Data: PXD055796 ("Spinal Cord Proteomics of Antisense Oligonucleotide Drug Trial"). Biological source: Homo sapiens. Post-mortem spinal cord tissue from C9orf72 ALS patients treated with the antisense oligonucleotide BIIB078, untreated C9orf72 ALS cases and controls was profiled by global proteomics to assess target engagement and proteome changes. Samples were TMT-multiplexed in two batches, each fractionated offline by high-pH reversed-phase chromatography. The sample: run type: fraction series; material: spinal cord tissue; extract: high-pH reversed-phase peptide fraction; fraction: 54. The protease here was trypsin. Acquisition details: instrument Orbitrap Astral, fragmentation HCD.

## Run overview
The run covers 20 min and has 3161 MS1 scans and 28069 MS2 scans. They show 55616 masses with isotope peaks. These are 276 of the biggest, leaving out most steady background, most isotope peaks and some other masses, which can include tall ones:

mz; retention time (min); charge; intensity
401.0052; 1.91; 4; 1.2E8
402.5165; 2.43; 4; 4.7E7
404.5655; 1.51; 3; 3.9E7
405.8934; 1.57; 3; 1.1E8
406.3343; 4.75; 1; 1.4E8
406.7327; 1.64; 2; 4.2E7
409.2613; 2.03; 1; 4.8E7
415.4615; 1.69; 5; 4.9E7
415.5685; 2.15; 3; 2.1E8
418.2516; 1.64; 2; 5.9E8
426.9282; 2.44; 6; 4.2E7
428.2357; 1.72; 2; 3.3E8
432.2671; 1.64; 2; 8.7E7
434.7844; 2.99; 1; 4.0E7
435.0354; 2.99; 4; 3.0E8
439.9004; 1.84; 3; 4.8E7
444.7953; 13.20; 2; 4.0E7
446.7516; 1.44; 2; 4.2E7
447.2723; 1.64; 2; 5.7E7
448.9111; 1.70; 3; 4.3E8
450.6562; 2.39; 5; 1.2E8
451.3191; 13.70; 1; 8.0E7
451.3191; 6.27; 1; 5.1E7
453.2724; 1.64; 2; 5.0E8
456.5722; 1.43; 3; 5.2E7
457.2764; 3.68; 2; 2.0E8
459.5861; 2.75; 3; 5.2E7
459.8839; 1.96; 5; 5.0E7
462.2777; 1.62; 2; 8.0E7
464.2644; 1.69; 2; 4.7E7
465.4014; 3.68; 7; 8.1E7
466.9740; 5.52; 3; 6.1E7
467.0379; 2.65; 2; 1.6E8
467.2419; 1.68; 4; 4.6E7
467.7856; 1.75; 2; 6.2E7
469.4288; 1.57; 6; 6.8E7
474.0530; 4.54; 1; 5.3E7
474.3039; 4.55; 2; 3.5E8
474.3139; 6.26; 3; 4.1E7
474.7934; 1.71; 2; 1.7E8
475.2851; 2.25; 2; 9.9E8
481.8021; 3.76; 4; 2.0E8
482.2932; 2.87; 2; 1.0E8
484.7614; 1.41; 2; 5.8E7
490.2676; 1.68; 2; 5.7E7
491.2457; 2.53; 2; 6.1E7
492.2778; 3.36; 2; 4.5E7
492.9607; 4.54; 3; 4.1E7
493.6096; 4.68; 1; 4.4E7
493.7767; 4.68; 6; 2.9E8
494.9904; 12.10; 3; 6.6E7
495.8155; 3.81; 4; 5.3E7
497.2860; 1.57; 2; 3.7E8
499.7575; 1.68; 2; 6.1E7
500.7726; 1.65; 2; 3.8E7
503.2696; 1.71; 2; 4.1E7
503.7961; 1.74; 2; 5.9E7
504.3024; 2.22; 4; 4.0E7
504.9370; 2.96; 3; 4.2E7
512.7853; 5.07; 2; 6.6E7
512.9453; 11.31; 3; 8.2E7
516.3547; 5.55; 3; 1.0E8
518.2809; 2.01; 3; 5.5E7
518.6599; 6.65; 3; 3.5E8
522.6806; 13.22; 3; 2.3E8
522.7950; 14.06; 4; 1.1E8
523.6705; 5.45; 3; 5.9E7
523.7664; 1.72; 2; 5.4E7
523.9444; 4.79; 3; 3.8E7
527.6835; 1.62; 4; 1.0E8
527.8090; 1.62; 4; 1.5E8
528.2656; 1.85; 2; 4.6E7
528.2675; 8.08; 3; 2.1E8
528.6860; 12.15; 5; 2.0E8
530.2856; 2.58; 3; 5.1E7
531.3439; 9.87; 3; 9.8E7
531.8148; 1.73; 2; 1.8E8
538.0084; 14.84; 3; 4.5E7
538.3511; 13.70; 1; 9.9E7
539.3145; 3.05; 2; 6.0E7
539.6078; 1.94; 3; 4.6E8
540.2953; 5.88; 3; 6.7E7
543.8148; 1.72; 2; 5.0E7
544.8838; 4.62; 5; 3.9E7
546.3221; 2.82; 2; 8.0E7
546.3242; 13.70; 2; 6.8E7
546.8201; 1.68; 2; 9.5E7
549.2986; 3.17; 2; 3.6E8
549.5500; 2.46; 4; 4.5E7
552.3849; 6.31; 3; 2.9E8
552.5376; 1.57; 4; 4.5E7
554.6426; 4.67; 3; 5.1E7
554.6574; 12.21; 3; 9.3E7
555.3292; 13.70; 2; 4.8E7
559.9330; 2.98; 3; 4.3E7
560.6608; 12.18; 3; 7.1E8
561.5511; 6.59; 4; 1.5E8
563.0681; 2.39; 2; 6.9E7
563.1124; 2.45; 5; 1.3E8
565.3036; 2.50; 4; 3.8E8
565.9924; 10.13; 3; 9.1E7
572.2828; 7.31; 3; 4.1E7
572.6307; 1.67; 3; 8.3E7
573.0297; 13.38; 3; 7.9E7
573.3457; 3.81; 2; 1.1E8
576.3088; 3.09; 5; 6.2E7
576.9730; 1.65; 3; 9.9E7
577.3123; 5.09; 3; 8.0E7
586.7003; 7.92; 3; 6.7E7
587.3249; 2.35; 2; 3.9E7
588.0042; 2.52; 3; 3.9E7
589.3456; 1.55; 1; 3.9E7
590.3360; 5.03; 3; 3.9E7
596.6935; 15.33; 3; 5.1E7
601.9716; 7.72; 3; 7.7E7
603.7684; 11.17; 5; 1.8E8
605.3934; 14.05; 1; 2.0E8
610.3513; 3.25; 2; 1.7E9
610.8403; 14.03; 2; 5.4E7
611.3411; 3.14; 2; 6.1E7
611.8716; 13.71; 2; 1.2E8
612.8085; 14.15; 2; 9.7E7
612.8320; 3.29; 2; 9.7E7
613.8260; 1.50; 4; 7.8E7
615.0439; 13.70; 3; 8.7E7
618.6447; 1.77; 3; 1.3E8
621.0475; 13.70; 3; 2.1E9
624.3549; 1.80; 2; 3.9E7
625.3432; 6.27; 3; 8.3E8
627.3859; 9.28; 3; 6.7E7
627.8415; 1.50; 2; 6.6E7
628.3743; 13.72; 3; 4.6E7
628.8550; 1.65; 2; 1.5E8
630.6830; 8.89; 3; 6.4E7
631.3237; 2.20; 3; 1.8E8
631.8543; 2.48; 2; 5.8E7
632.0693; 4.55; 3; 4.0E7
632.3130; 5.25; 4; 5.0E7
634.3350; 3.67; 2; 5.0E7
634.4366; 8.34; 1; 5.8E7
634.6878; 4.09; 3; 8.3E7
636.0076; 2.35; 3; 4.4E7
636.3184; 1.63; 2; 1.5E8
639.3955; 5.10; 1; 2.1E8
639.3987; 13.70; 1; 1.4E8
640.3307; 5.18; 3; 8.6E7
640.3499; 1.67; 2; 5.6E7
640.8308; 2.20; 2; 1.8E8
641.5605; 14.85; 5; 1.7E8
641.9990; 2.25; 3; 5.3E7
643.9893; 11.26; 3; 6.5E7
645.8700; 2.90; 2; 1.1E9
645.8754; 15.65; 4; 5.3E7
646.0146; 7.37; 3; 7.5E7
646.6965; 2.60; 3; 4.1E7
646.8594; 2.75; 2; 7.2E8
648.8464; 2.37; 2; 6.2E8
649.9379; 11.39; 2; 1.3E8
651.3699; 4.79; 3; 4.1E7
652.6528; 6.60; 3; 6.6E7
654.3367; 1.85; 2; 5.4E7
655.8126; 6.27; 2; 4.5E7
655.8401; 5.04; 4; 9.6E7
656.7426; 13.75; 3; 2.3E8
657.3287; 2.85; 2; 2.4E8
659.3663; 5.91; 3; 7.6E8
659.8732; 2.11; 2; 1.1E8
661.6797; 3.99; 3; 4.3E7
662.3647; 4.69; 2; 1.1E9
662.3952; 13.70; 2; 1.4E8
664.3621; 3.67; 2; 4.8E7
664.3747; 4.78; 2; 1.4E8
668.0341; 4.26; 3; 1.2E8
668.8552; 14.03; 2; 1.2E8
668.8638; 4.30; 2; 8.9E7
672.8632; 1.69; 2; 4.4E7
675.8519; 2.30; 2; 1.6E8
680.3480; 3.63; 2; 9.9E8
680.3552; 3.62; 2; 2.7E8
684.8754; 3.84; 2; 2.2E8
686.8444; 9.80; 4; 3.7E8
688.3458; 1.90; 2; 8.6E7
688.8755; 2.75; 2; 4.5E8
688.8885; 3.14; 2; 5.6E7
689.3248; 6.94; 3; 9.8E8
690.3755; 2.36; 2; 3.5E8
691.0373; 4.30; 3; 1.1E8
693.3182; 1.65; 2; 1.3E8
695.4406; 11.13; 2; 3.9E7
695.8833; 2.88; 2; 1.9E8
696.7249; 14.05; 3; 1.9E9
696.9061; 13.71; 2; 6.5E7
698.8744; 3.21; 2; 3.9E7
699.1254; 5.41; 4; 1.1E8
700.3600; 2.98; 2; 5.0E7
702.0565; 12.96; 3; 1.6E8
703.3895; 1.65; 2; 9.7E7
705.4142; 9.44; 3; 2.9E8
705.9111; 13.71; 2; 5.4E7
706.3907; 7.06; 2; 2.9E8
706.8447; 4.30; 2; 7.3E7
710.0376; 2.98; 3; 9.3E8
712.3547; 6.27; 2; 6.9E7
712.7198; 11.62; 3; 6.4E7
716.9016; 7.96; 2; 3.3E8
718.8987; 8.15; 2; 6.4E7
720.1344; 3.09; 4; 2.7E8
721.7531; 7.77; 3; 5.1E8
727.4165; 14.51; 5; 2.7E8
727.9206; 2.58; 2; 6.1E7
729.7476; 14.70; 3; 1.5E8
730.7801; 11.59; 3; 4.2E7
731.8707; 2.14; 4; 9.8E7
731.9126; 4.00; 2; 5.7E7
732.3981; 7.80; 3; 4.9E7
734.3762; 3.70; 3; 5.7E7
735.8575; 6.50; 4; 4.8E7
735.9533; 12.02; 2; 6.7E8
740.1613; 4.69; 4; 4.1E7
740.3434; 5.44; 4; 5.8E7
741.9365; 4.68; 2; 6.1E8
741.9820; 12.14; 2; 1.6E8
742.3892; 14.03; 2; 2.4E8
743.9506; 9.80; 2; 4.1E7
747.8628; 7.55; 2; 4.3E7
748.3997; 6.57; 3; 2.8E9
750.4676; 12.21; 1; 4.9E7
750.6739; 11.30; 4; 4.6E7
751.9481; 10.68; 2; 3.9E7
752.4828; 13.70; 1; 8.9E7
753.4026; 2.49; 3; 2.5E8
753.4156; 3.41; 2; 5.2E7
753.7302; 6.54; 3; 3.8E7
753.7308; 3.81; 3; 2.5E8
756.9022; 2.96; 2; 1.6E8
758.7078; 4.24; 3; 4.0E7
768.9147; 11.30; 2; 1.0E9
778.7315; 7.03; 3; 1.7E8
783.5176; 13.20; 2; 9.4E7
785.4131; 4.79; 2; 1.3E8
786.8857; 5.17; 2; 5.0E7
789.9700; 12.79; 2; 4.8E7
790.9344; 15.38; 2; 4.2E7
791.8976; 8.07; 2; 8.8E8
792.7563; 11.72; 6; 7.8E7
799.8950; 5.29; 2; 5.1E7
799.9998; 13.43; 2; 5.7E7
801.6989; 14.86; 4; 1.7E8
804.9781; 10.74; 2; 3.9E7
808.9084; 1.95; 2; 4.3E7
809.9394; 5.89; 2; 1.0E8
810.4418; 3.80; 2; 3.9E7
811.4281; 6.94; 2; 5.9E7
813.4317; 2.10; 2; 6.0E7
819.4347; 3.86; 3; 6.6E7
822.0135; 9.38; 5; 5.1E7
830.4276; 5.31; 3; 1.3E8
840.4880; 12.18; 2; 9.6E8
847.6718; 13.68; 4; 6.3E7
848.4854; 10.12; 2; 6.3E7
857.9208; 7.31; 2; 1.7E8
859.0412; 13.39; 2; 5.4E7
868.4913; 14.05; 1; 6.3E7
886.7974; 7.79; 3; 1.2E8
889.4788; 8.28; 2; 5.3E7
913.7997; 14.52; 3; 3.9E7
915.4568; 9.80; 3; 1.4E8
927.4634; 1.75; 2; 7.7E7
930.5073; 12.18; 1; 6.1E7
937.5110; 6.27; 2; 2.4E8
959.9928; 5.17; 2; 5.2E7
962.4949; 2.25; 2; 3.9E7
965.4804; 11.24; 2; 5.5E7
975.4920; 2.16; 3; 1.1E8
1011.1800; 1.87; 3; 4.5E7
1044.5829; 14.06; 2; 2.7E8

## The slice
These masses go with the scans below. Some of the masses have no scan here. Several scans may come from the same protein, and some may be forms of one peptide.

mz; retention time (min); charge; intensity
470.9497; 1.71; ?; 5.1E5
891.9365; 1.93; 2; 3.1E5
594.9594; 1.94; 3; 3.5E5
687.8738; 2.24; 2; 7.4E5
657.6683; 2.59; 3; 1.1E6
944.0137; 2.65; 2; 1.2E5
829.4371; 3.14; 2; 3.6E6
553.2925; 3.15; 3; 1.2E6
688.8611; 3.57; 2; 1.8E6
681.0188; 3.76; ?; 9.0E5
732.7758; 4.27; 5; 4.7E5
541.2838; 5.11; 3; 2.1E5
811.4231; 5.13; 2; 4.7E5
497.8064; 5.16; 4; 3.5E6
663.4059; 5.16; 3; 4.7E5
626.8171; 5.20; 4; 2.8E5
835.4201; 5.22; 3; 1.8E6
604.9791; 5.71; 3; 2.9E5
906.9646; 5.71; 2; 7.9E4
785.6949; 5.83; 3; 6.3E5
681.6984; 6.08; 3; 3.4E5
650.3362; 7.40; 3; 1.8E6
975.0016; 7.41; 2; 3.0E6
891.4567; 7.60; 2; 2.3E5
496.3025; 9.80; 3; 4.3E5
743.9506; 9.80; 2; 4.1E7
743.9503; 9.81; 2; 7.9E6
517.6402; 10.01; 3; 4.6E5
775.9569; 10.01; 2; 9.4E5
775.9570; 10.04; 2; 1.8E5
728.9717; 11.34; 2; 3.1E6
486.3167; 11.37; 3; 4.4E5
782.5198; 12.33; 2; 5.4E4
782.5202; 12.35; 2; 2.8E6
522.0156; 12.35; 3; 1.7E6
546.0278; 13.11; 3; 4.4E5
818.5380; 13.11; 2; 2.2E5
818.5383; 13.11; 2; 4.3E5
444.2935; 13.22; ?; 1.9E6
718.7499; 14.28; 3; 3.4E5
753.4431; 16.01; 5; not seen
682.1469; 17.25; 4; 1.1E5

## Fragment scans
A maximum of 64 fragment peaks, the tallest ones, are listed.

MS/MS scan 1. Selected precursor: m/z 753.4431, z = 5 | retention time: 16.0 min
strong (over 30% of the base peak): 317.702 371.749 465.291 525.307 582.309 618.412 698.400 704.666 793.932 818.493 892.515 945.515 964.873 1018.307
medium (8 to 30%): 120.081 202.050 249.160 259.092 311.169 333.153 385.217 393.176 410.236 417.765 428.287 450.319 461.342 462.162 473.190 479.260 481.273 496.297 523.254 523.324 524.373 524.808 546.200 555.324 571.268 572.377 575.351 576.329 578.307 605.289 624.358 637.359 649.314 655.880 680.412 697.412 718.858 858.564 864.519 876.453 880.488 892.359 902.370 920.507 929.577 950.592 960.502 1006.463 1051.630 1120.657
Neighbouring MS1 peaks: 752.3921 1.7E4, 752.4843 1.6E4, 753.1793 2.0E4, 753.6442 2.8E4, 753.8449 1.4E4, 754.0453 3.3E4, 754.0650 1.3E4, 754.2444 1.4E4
Best candidate: (+304.21)-AAQFGLVGAAGLGGLGVGGLGVPGVGGLGGIPPAAAAK(+304.21) (uncertain)
Source protein: Elastin (ELN, P15502), if the peptide is right
Fragment matches: y7 (929.58); y7++ (465.29); b3 (575.35); b6 (892.52); y22-NH3++ (1051.63); immonium F (120.08)

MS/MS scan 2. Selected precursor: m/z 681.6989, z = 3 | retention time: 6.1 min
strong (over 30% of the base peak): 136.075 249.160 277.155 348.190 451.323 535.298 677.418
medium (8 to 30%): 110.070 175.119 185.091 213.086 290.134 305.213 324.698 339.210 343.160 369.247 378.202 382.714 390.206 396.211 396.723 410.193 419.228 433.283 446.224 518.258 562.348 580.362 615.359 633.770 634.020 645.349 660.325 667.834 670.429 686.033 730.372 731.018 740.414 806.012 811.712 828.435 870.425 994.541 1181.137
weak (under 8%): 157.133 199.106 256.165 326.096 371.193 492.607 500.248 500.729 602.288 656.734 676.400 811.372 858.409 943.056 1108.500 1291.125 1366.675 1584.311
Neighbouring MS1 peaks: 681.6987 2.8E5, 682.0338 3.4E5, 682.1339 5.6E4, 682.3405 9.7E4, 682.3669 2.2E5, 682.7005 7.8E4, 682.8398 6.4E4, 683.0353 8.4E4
Best candidate: YIAIASTTVETTDPEK(+304.21) (probable)
Source protein: Rab GDP dissociation inhibitor alpha (GDI1, P31150)
Fragment matches: y1 (451.32); y2 (580.36); y3 (677.42); y3++ (339.21); y4++ (396.72); y6 (994.54); b2 (277.16); b3 (348.19); b13 (1366.68); y2-H2O (562.35); a2 (249.16); internal DP-CO (185.09); internal DP (213.09); internal AIA (256.17); internal STT (290.13); internal IAIA (369.25); immonium Y (136.08); cleaved tag (305.21)

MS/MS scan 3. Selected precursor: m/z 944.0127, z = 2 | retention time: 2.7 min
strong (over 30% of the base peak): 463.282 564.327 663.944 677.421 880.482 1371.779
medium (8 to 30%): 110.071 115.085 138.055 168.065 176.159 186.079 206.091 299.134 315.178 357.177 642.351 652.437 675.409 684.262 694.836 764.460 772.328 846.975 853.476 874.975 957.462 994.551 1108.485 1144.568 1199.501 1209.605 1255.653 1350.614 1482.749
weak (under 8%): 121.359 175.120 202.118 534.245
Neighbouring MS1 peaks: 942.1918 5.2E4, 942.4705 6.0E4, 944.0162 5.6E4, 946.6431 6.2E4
Best candidate: (+304.21)-ASTTVETTDPEK(+304.21) (uncertain)
Source protein: Rab GDP dissociation inhibitor alpha (GDI1, P31150), if the peptide is right
Fragment matches: y3 (677.42); b2 (463.28); b3 (564.33); b5 (764.46); b7 (994.55)

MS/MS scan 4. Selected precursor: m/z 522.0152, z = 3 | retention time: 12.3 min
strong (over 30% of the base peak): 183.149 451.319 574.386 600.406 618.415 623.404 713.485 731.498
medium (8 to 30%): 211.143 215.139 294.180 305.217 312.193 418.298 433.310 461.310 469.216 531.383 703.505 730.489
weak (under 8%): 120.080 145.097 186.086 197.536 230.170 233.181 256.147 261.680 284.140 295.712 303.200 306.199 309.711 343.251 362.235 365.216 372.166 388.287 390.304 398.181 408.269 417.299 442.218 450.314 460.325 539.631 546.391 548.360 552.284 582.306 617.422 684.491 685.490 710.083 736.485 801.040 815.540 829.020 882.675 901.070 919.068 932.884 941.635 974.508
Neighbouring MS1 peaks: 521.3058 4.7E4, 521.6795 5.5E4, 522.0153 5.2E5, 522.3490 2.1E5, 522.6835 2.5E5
Best candidate: (+304.21)-ILSLPITAK(+304.21) (secure)
Source protein: Tenascin-R (TNR, Q92752)
Fragment matches: y1 (451.32); y2++ (261.68); y3 (623.40); y4 (736.49); b1 (418.30); b2 (531.38); b3 (618.42); b4 (731.50); b6 (941.64); y1-H2O (433.31); y3-H2O++ (303.20); y5-H2O++ (408.27); b3-H2O (600.41); b4-H2O (713.49); a1 (390.30); a4 (703.51); internal LP-CO (183.15); internal LP (211.14); internal IT (215.14); internal PIT-H2O (294.18); internal PIT (312.19); cleaved tag (305.22)

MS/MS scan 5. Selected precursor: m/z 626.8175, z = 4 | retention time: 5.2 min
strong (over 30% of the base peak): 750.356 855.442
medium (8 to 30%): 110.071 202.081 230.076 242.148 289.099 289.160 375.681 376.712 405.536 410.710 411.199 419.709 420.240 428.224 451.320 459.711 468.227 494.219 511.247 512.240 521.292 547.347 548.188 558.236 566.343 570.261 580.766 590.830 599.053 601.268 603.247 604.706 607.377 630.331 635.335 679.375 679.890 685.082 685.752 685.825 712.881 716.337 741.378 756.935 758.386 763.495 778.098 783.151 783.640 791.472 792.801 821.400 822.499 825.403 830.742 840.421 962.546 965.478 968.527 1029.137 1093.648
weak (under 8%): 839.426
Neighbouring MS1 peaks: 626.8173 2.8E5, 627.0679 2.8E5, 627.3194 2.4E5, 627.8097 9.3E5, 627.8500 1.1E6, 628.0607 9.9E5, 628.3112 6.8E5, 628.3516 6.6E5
Best candidate: (+304.21)-N(+0.98)TNDANSC(+57.02)QIIIPQNQVNR (secure)
Source protein: Rab GDP dissociation inhibitor alpha (GDI1, P31150) (or a close relative)
Fragment matches: y2 (289.16); y5 (630.33); y6 (758.39); y7 (855.44); y7++ (428.22); y8 (968.53); b1 (420.24); b2 (521.29); b3 (635.34); b4 (750.36); b5 (821.40); y7-NH3++ (419.71)

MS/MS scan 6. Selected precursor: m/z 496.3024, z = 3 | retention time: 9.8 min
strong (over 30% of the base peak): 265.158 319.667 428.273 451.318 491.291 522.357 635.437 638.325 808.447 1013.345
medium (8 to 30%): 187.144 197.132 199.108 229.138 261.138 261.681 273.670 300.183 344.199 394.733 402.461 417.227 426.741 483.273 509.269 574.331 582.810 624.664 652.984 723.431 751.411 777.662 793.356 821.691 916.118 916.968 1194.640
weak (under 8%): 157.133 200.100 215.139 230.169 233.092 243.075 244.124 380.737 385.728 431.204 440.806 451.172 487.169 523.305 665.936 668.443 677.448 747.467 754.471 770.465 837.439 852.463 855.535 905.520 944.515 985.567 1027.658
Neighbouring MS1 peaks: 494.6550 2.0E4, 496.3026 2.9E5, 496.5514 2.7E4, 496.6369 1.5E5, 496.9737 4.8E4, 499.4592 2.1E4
Best candidate: (+304.21)-WM(+15.99)LTLAK(+304.21) (secure)
Source protein: 2',3'-cyclic-nucleotide 3'-phosphodiesterase (CNP, P09543)
Fragment matches: y1 (451.32); y2 (522.36); y2++ (261.68); y3 (635.44); b1 (491.29); b2 (638.33); b3 (751.41); b4 (852.46); b2-CH4SO (574.33)

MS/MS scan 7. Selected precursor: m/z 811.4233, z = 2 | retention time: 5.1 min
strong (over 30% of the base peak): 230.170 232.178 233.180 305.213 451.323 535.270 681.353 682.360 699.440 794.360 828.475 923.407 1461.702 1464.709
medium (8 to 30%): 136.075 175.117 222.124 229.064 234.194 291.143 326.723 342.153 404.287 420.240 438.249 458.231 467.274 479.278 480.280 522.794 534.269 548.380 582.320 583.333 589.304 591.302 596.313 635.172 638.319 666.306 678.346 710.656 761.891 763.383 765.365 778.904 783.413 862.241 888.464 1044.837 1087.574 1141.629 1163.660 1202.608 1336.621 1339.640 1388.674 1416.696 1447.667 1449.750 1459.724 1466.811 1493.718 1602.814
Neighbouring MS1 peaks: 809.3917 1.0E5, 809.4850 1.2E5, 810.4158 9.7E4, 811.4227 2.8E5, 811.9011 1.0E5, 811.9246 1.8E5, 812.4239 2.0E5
Best candidate: (+304.21)-DDMQEFTK(+304.21) (secure)
Source protein: S-adenosylhomocysteine hydrolase-like protein 1 (AHCYL1, O43865)
Fragment matches: y1 (451.32); y3 (699.44); y4 (828.48); y6 (1087.57); y7 (1202.61); b1 (420.24); b2 (535.27); b3 (666.31); b4 (794.36); b5 (923.41); a3 (638.32); cleaved tag (305.21)

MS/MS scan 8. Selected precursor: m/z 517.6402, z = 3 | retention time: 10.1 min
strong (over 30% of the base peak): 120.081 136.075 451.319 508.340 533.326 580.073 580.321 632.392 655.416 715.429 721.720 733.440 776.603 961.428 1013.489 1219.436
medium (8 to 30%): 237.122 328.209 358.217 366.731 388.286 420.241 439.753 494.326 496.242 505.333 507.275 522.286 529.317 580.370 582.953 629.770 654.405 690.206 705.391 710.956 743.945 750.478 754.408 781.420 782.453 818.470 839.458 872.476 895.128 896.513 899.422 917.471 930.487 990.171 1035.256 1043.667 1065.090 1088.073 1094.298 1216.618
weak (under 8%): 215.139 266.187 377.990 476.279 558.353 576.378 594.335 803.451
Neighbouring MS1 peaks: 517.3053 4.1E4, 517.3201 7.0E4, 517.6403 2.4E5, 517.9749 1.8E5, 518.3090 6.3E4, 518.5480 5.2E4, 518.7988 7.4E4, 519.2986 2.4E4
Best candidate: (+304.21)-DLVTYFGK(+304.21) (secure)
Source protein: 2',3'-cyclic-nucleotide 3'-phosphodiesterase (CNP, P09543)
Fragment matches: y1 (451.32); y2 (508.34); y3 (655.42); y3++ (328.21); y4 (818.47); b1 (420.24); b2 (533.33); b3 (632.39); b4 (733.44); b5 (896.51); b4-H2O (715.43); a2 (505.33); immonium F (120.08); immonium Y (136.08)

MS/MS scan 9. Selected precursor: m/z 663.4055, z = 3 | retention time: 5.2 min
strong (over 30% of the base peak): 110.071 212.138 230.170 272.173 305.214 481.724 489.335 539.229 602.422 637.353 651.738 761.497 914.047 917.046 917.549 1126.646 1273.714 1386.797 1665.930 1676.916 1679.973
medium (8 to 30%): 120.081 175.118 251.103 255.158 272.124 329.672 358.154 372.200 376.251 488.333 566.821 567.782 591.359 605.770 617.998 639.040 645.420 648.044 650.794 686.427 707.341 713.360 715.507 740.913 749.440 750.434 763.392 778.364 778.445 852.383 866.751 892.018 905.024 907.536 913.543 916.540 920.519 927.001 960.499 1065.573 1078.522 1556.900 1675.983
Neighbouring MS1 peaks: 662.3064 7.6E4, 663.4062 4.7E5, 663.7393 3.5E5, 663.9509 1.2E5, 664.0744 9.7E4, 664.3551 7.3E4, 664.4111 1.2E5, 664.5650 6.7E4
Best candidate: (+304.21)-AILIFNNHGK(+304.21)PR (secure)
Source protein: AP-3 complex subunit sigma-1 (AP3S1, Q92572)
Fragment matches: y1 (175.12); y2 (272.17); y4 (761.50); y7 (1126.65); y8 (1273.71); y8++ (637.35); y9 (1386.80); y10++ (750.43); b1 (376.25); b2 (489.34); b3 (602.42); b4 (715.51); b11++ (907.54); immonium H (110.07); immonium F (120.08); cleaved tag (305.21)

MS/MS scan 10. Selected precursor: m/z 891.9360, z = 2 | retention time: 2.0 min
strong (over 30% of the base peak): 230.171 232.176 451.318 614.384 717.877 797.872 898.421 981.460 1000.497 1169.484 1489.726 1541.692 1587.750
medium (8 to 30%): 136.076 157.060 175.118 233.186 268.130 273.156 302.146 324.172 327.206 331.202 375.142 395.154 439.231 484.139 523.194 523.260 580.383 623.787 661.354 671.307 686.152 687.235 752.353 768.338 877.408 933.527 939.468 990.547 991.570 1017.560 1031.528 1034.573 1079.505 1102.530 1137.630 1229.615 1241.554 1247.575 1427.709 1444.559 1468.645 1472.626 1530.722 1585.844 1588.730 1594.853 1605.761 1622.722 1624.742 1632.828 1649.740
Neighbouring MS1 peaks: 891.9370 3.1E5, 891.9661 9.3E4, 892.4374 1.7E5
Best candidate: (+304.21)-EC(+57.02)SAEQC(+57.02)YK(+304.21) (probable)
Source protein: NADP-dependent malic enzyme (ME1, P48163)
Fragment matches: y1 (451.32); y2 (614.38); y5 (1031.53); y6 (1102.53); b4 (752.35); b7 (1169.48); immonium Y (136.08)

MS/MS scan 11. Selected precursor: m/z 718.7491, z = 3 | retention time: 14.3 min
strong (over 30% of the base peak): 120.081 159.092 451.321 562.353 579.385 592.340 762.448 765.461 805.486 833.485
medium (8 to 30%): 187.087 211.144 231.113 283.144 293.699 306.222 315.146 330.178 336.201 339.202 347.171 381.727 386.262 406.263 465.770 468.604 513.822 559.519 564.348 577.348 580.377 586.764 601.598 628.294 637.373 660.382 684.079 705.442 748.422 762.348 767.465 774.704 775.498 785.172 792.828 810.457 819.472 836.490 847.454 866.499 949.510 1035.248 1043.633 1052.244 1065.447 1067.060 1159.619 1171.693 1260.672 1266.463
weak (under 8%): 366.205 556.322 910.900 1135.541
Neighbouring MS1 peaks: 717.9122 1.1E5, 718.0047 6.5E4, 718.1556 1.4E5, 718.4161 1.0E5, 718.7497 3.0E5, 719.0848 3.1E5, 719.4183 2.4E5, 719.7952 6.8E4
Best candidate: (+304.21)-TWLGAPIQFAWQK(+304.21) (secure)
Source protein: WD repeat-containing protein 19 (WDR19, Q8NEZ3)
Fragment matches: y1 (451.32); y2 (579.39); y3 (765.46); y4 (836.49); y6++ (556.32); b1 (406.26); b2 (592.34); b4 (762.45); b5 (833.49); b7 (1043.63); b8 (1171.69); y2-NH3 (562.35); y3-NH3 (748.42); y4-NH3 (819.47); a2 (564.35); a5 (805.49); internal PI (211.14); internal WQ (315.15); internal PIQ (339.20); internal QFA (347.17); immonium F (120.08); immonium W (159.09)

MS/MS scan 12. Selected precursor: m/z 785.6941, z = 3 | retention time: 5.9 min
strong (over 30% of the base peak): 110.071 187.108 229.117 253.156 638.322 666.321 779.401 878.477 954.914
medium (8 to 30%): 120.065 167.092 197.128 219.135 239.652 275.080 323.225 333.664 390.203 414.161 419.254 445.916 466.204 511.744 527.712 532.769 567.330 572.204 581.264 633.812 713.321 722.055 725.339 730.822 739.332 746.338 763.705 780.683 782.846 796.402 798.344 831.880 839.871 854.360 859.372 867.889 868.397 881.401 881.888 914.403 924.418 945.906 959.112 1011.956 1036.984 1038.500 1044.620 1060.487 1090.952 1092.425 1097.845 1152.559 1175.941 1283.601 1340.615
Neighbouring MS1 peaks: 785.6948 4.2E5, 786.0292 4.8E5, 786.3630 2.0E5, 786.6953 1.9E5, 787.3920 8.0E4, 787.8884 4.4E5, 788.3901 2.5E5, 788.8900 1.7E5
Best candidate: (+304.21)-NSC(+57.02)IVC(+57.02)NMGHSNTEIDVT (secure)
Source protein: S-adenosylhomocysteine hydrolase-like protein 1 (AHCYL1, O43865)
Fragment matches: y1 (120.07); y2 (219.14); b1 (419.25); b3 (666.32); b4 (779.40); b5 (878.48); b6 (1038.50); b7 (1152.56); b8 (1283.60); b9 (1340.62); b10++ (739.33); b11++ (782.85); b12++ (839.87); b14++ (954.91); b10-NH3++ (730.82); b13-H2O++ (881.40); b13-NH3++ (881.89); b14-H2O++ (945.91); a3 (638.32); internal ID (229.12); internal C(+57.02)N (275.08); immonium H (110.07)

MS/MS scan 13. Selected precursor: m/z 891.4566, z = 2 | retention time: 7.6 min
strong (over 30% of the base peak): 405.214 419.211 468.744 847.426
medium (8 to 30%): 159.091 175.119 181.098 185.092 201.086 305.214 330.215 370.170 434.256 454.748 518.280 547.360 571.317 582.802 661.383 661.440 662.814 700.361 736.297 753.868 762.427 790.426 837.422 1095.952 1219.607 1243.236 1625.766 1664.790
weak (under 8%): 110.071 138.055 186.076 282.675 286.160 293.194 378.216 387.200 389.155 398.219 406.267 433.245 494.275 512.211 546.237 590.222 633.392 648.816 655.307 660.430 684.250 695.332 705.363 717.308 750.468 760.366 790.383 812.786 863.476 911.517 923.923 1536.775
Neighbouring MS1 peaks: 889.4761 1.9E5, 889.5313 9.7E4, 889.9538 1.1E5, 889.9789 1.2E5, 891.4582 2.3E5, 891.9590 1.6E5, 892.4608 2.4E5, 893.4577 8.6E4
Best candidate: (+304.21)-Q(+0.98)LIC(+57.02)DPSYIPDR (uncertain)
Source protein: Rab GDP dissociation inhibitor alpha (GDI1, P31150), if the peptide is right
Fragment matches: y1 (175.12); y3 (387.20); y7 (847.43); b1 (434.26); b3 (660.43); y3-NH3 (370.17); a1 (406.27); cleaved tag (305.21)

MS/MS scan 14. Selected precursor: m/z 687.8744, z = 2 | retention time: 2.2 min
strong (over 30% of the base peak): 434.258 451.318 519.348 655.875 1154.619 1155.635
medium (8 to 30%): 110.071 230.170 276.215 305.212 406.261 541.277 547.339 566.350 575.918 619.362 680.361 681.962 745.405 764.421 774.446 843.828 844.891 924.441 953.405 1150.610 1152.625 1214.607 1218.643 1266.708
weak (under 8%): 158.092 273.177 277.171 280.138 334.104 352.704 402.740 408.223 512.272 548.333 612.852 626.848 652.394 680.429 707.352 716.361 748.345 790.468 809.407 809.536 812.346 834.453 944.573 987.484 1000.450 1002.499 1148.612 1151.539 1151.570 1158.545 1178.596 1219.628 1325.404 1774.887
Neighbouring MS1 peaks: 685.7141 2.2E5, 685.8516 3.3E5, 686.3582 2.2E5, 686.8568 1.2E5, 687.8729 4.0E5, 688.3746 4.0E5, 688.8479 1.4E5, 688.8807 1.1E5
Best candidate: unassigned

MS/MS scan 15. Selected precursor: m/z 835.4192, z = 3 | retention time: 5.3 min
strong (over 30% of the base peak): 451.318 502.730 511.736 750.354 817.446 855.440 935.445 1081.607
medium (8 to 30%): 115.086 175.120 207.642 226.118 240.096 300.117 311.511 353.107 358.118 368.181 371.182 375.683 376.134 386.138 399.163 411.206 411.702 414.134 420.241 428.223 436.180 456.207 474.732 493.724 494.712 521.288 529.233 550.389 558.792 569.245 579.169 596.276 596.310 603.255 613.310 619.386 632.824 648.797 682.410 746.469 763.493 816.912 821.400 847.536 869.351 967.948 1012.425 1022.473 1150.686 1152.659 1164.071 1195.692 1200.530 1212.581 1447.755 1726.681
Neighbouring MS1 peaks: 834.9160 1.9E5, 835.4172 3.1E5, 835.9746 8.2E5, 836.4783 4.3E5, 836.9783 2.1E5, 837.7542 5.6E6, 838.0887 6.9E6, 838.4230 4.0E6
Same neutral mass as scan 5, in a different charge state and at about the same time. The peaks in common include scan 5's b1, b2, b4, b5, y7 and y7++.
Best candidate: (+304.21)-N(+0.98)TNDANSC(+57.02)QIIIPQNQVNR (secure)
Source protein: Rab GDP dissociation inhibitor alpha (GDI1, P31150) (or a close relative)
Fragment matches: y1 (175.12); y7 (855.44); y7++ (428.22); y9 (1081.61); b1 (420.24); b2 (521.29); b4 (750.35); b5 (821.40); b6 (935.45); b7 (1022.47); y5-NH3 (613.31); y6-NH3++ (371.18)

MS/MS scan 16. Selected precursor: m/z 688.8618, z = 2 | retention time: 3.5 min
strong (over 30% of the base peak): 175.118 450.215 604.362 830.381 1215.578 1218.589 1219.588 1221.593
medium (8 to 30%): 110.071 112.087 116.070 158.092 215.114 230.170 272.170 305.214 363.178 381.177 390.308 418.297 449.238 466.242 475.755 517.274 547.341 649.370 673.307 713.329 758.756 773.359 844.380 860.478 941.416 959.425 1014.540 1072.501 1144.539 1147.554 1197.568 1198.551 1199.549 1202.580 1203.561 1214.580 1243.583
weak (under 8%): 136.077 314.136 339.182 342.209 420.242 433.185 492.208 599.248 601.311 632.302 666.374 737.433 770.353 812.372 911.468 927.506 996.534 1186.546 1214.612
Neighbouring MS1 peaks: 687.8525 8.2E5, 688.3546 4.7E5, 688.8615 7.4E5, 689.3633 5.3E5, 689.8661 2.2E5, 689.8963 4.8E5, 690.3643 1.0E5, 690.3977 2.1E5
Best candidate: (+304.21)-LEGPPESMGR (secure)
Source protein: Rab GDP dissociation inhibitor alpha (GDI1, P31150)
Fragment matches: y1 (175.12); y3 (363.18); y4 (450.22); y7 (773.36); y8 (830.38); y9 (959.43); b1 (418.30); b2 (547.34); b3 (604.36); b6 (927.51); b7 (1014.54); y1-NH3 (158.09); y2-NH3 (215.11); y4-NH3 (433.19); y8-H2O (812.37); y9-H2O (941.42); b7-H2O (996.53); a1 (390.31); internal PES (314.14); internal EGPP (381.18); internal PPESMG (599.25); immonium R-NH3 (112.09); cleaved tag (305.21)

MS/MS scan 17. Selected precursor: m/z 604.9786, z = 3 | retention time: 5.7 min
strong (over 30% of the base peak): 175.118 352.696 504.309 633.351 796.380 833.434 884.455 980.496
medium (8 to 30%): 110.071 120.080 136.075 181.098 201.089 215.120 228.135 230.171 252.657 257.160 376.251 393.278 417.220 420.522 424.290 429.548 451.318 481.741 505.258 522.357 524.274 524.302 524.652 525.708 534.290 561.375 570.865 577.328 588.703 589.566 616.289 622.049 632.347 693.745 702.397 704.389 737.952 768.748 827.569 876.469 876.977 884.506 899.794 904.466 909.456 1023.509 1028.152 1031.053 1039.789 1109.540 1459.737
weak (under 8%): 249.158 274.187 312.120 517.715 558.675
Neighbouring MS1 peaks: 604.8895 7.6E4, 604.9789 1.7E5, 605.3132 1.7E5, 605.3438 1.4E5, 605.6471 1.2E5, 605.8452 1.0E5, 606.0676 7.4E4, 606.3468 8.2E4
Best candidate: (+304.21)-AQEAEALYQAC(+57.02)VR (secure)
Source protein: GEM-interacting protein (GMIP, Q9P107)
Fragment matches: y1 (175.12); y2 (274.19); y4 (505.26); y6 (796.38); y7 (909.46); y8 (980.50); y9 (1109.54); b1 (376.25); b2 (504.31); b3 (633.35); b4 (704.39); b5 (833.43); b6 (904.47); y2-NH3 (257.16); y5-NH3 (616.29); a6 (876.47); internal EA (201.09); immonium Y (136.08)

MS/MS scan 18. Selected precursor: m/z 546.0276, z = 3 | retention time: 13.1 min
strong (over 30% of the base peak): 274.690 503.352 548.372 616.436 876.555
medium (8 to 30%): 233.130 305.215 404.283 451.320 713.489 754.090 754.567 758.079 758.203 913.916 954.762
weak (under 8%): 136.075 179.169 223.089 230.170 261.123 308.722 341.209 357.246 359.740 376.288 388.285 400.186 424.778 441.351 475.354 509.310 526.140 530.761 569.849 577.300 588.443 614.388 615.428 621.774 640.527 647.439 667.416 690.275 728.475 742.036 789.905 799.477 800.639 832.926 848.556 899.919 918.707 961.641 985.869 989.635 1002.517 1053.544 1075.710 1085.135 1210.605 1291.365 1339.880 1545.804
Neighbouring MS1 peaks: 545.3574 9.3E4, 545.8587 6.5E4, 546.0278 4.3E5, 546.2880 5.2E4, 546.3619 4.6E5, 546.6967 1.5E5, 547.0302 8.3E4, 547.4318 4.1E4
Best candidate: (+304.21)-VVLPYLVPK(+304.21) (secure)
Source protein: Stalled ribosome sensor GCN1 (GCN1, Q92616)
Fragment matches: y1 (451.32); y2 (548.37); y2++ (274.69); y3 (647.44); b1 (404.28); b2 (503.35); b3 (616.44); b4 (713.49); b5 (876.56); b6 (989.64); a1 (376.29); a2 (475.35); a3 (588.44); a5 (848.56); a6 (961.64); internal PY-CO (233.13); internal PY (261.12); immonium Y (136.08); cleaved tag (305.22)

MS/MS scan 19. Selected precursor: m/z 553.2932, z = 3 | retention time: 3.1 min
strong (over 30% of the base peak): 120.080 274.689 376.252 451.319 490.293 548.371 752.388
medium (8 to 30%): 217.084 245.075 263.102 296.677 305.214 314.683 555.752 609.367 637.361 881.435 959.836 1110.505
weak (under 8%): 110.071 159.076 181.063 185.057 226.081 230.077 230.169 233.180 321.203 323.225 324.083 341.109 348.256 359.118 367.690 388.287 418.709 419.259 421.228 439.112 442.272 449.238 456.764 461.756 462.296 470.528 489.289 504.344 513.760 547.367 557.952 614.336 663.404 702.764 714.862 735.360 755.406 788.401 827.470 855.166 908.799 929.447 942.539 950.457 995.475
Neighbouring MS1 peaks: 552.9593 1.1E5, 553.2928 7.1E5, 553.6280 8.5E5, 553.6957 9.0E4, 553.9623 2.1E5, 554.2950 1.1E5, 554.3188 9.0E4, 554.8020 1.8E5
Best candidate: (+304.21)-ANFDENDPK(+304.21) (secure)
Source protein: Rab GDP dissociation inhibitor alpha (GDI1, P31150)
Fragment matches: y1 (451.32); y2 (548.37); y2++ (274.69); y3 (663.40); b1 (376.25); b2 (490.29); b3 (637.36); b4 (752.39); b5 (881.44); b6 (995.48); b7 (1110.51); b4-NH3 (735.36); a1 (348.26); a2 (462.30); a3 (609.37); internal ND (230.08); internal DE (245.08); internal FD (263.10); internal DEN-H2O (341.11); internal DEN (359.12); immonium F (120.08); cleaved tag (305.21)

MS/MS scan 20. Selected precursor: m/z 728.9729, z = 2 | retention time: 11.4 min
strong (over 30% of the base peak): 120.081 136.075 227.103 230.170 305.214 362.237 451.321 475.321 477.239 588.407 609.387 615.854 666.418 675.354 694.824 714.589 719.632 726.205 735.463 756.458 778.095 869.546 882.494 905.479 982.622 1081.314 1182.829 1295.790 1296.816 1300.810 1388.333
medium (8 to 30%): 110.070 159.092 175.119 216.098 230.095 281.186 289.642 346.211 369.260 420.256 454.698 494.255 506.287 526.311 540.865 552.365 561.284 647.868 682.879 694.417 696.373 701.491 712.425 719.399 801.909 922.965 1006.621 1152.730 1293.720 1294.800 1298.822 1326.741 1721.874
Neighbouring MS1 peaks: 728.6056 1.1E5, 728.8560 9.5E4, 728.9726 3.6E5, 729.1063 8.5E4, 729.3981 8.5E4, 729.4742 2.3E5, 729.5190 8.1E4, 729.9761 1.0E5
Best candidate: (+304.21)-GILLFGTK(+304.21) (secure)
Source protein: Very long-chain specific acyl-CoA dehydrogenase, mitochondrial (ACADVL, P49748)
Fragment matches: y1 (451.32); y2 (552.37); y3 (609.39); y4 (756.46); y5 (869.55); y6 (982.62); b1 (362.24); b2 (475.32); b3 (588.41); b4 (701.49); b7 (1006.62); immonium F (120.08); cleaved tag (305.21)

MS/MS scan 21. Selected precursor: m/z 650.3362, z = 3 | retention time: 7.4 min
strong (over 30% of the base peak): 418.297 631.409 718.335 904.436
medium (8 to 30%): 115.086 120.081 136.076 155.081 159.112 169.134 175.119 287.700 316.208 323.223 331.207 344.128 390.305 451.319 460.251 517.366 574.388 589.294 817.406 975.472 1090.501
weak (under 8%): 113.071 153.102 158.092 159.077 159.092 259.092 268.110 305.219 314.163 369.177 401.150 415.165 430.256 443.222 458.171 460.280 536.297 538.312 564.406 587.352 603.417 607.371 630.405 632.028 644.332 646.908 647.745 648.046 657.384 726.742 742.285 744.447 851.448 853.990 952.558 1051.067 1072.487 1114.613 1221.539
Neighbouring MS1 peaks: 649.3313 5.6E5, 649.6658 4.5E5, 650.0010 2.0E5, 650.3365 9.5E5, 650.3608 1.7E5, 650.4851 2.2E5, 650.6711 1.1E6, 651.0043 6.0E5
Best candidate: (+304.21)-LVGGPMDASVEEEGVR (secure)
Source protein: Cystatin-C (CST3, P01034)
Fragment matches: y1 (175.12); y3 (331.21); y4 (460.25); y5 (589.29); y6 (718.34); y7 (817.41); y8 (904.44); y9 (975.47); y10 (1090.50); y11 (1221.54); b1 (418.30); b2 (517.37); b3 (574.39); b4 (631.41); y1-NH3 (158.09); y4-NH3 (443.22); y10-H2O (1072.49); a1 (390.31); a4 (603.42); prec-H2O+++ (644.33); internal GP (155.08); internal AS (159.08); internal EE (259.09); internal PMD (344.13); internal GPMD (401.15); internal PMDA (415.17)

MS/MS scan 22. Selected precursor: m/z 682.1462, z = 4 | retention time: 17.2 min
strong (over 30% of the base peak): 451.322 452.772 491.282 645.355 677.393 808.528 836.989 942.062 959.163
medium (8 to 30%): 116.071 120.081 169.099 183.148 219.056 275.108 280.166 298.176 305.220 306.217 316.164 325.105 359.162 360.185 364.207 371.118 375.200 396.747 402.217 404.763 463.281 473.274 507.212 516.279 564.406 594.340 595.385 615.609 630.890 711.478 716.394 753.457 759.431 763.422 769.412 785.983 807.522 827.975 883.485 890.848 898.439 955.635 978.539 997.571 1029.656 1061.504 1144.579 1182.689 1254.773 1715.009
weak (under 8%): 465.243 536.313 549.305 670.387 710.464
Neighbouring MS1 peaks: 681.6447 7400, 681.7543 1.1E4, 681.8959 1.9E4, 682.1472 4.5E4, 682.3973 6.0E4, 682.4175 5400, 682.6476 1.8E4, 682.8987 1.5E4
Best candidate: (+304.21)-GEPGAAPLSAPAFSLVFPFLK(+304.21) isolated at M+1 (probable)
Source protein: Stalled ribosome sensor GCN1 (GCN1, Q92616)
Fragment matches: y1 (451.32); y2 (564.41); y3 (711.48); y4 (808.53); y4++ (404.76); y8 (1254.77); b2 (491.28); b4 (645.36); b5 (716.39); b8 (997.57); b2-H2O (473.27); b6-H2O (769.41); a2 (463.28); prec-H2O++++ (677.39); internal PLS-H2O (280.17); internal PLS (298.18); immonium F (120.08)

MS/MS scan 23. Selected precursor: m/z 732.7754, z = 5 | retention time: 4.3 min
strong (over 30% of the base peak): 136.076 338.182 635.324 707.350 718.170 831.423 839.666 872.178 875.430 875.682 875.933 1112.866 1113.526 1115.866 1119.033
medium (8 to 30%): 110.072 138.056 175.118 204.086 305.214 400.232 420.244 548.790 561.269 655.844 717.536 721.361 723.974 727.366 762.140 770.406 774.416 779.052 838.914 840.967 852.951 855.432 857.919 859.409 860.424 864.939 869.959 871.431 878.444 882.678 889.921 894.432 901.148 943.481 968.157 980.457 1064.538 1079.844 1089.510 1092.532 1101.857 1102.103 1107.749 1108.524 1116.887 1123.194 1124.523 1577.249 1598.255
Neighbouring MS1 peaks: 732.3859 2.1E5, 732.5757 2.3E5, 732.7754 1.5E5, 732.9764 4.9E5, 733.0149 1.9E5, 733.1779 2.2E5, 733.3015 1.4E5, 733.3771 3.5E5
Best candidate: (+304.21)-DK(+304.21)EDTQVDSEARPMK(+304.21)DETFGEYR isolated at M+1 (uncertain)
Source protein: Neural cell adhesion molecule L1 (L1CAM, P32004), if the peptide is right
Fragment matches: y1 (175.12); y2 (338.18); y11++ (838.91); y13+++ (635.32); y15+++ (707.35); b1 (420.24); b8++ (770.41); b10++ (878.44); y13-H2O++ (943.48); immonium Y (136.08); cleaved tag (305.21)

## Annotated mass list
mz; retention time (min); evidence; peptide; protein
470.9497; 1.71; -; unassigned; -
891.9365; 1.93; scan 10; (+304.21)-EC(+57.02)SAEQC(+57.02)YK(+304.21); ME1
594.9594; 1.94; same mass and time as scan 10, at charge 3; (+304.21)-EC(+57.02)SAEQC(+57.02)YK(+304.21); ME1
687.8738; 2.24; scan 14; unassigned; -
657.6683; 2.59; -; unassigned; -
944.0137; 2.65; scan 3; (+304.21)-ASTTVETTDPEK(+304.21) (uncertain); GDI1, if the peptide is right
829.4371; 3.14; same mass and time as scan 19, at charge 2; (+304.21)-ANFDENDPK(+304.21); GDI1
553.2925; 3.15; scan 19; (+304.21)-ANFDENDPK(+304.21); GDI1
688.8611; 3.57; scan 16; (+304.21)-LEGPPESMGR; GDI1
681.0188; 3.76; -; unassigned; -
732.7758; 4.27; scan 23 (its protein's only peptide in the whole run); (+304.21)-DK(+304.21)EDTQVDSEARPMK(+304.21)DETFGEYR isolated at M+1 (uncertain); L1CAM, if the peptide is right (rests on one peptide)
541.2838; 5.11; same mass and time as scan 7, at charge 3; (+304.21)-DDMQEFTK(+304.21); AHCYL1
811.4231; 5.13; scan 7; (+304.21)-DDMQEFTK(+304.21); AHCYL1
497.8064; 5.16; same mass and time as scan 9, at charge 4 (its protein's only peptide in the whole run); (+304.21)-AILIFNNHGK(+304.21)PR; AP3S1 (rests on one peptide)
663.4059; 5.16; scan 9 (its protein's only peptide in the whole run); (+304.21)-AILIFNNHGK(+304.21)PR; AP3S1 (rests on one peptide)
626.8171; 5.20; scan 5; (+304.21)-N(+0.98)TNDANSC(+57.02)QIIIPQNQVNR; GDI1 (or a close relative)
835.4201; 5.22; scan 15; (+304.21)-N(+0.98)TNDANSC(+57.02)QIIIPQNQVNR; GDI1 (or a close relative)
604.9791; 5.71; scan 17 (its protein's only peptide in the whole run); (+304.21)-AQEAEALYQAC(+57.02)VR; GMIP (rests on one peptide)
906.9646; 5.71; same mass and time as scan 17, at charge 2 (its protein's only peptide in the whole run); (+304.21)-AQEAEALYQAC(+57.02)VR; GMIP (rests on one peptide)
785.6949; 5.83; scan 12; (+304.21)-NSC(+57.02)IVC(+57.02)NMGHSNTEIDVT; AHCYL1
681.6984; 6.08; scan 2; YIAIASTTVETTDPEK(+304.21); GDI1
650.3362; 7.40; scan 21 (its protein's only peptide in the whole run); (+304.21)-LVGGPMDASVEEEGVR; CST3 (rests on one peptide)
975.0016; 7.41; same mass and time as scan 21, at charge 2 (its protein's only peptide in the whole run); (+304.21)-LVGGPMDASVEEEGVR; CST3 (rests on one peptide)
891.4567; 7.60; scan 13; (+304.21)-Q(+0.98)LIC(+57.02)DPSYIPDR (uncertain); GDI1, if the peptide is right
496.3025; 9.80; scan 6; (+304.21)-WM(+15.99)LTLAK(+304.21); CNP
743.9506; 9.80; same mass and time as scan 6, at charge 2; (+304.21)-WM(+15.99)LTLAK(+304.21); CNP
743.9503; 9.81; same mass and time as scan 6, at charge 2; (+304.21)-WM(+15.99)LTLAK(+304.21); CNP
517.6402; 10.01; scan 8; (+304.21)-DLVTYFGK(+304.21); CNP
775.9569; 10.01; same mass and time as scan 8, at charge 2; (+304.21)-DLVTYFGK(+304.21); CNP
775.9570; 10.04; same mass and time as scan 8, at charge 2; (+304.21)-DLVTYFGK(+304.21); CNP
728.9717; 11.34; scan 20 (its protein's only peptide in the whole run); (+304.21)-GILLFGTK(+304.21); ACADVL (rests on one peptide)
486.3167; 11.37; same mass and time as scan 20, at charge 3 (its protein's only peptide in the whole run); (+304.21)-GILLFGTK(+304.21); ACADVL (rests on one peptide)
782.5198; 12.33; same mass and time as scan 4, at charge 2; (+304.21)-ILSLPITAK(+304.21); TNR
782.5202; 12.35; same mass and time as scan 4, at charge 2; (+304.21)-ILSLPITAK(+304.21); TNR
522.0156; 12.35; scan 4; (+304.21)-ILSLPITAK(+304.21); TNR
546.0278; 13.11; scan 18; (+304.21)-VVLPYLVPK(+304.21); GCN1
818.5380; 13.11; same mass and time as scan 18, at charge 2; (+304.21)-VVLPYLVPK(+304.21); GCN1
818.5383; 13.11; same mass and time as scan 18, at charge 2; (+304.21)-VVLPYLVPK(+304.21); GCN1
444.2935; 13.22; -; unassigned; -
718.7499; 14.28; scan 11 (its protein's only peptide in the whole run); (+304.21)-TWLGAPIQFAWQK(+304.21); WDR19 (rests on one peptide)
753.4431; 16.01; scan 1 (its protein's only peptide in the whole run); (+304.21)-AAQFGLVGAAGLGGLGVGGLGVPGVGGLGGIPPAAAAK(+304.21) (uncertain); ELN, if the peptide is right (rests on one peptide)
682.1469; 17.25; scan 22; (+304.21)-GEPGAAPLSAPAFSLVFPFLK(+304.21) isolated at M+1; GCN1

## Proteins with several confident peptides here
- Scans 2, 5, 15, 16 and 19: 4 peptides of Rab GDP dissociation inhibitor alpha (GDI1, P31150). These scans cover residues 59-68, 148-156, 310-328 and 349-364 of its 447 residues. 1 of the peptides could also come from a close relative. Scans 3 and 13 may belong here too.
- Scans 6 and 8: 2 peptides of 2',3'-cyclic-nucleotide 3'-phosphodiesterase (CNP, P09543). These scans cover residues 237-244 and 380-386 of its 421 residues.
- Scans 7 and 12: 2 peptides of S-adenosylhomocysteine hydrolase-like protein 1 (AHCYL1, O43865). These scans cover residues 46-53 and 390-407 of its 530 residues.
- Scans 18 and 22: 2 peptides of Stalled ribosome sensor GCN1 (GCN1, Q92616). These scans cover residues 966-986 and 2075-2083 of its 2671 residues.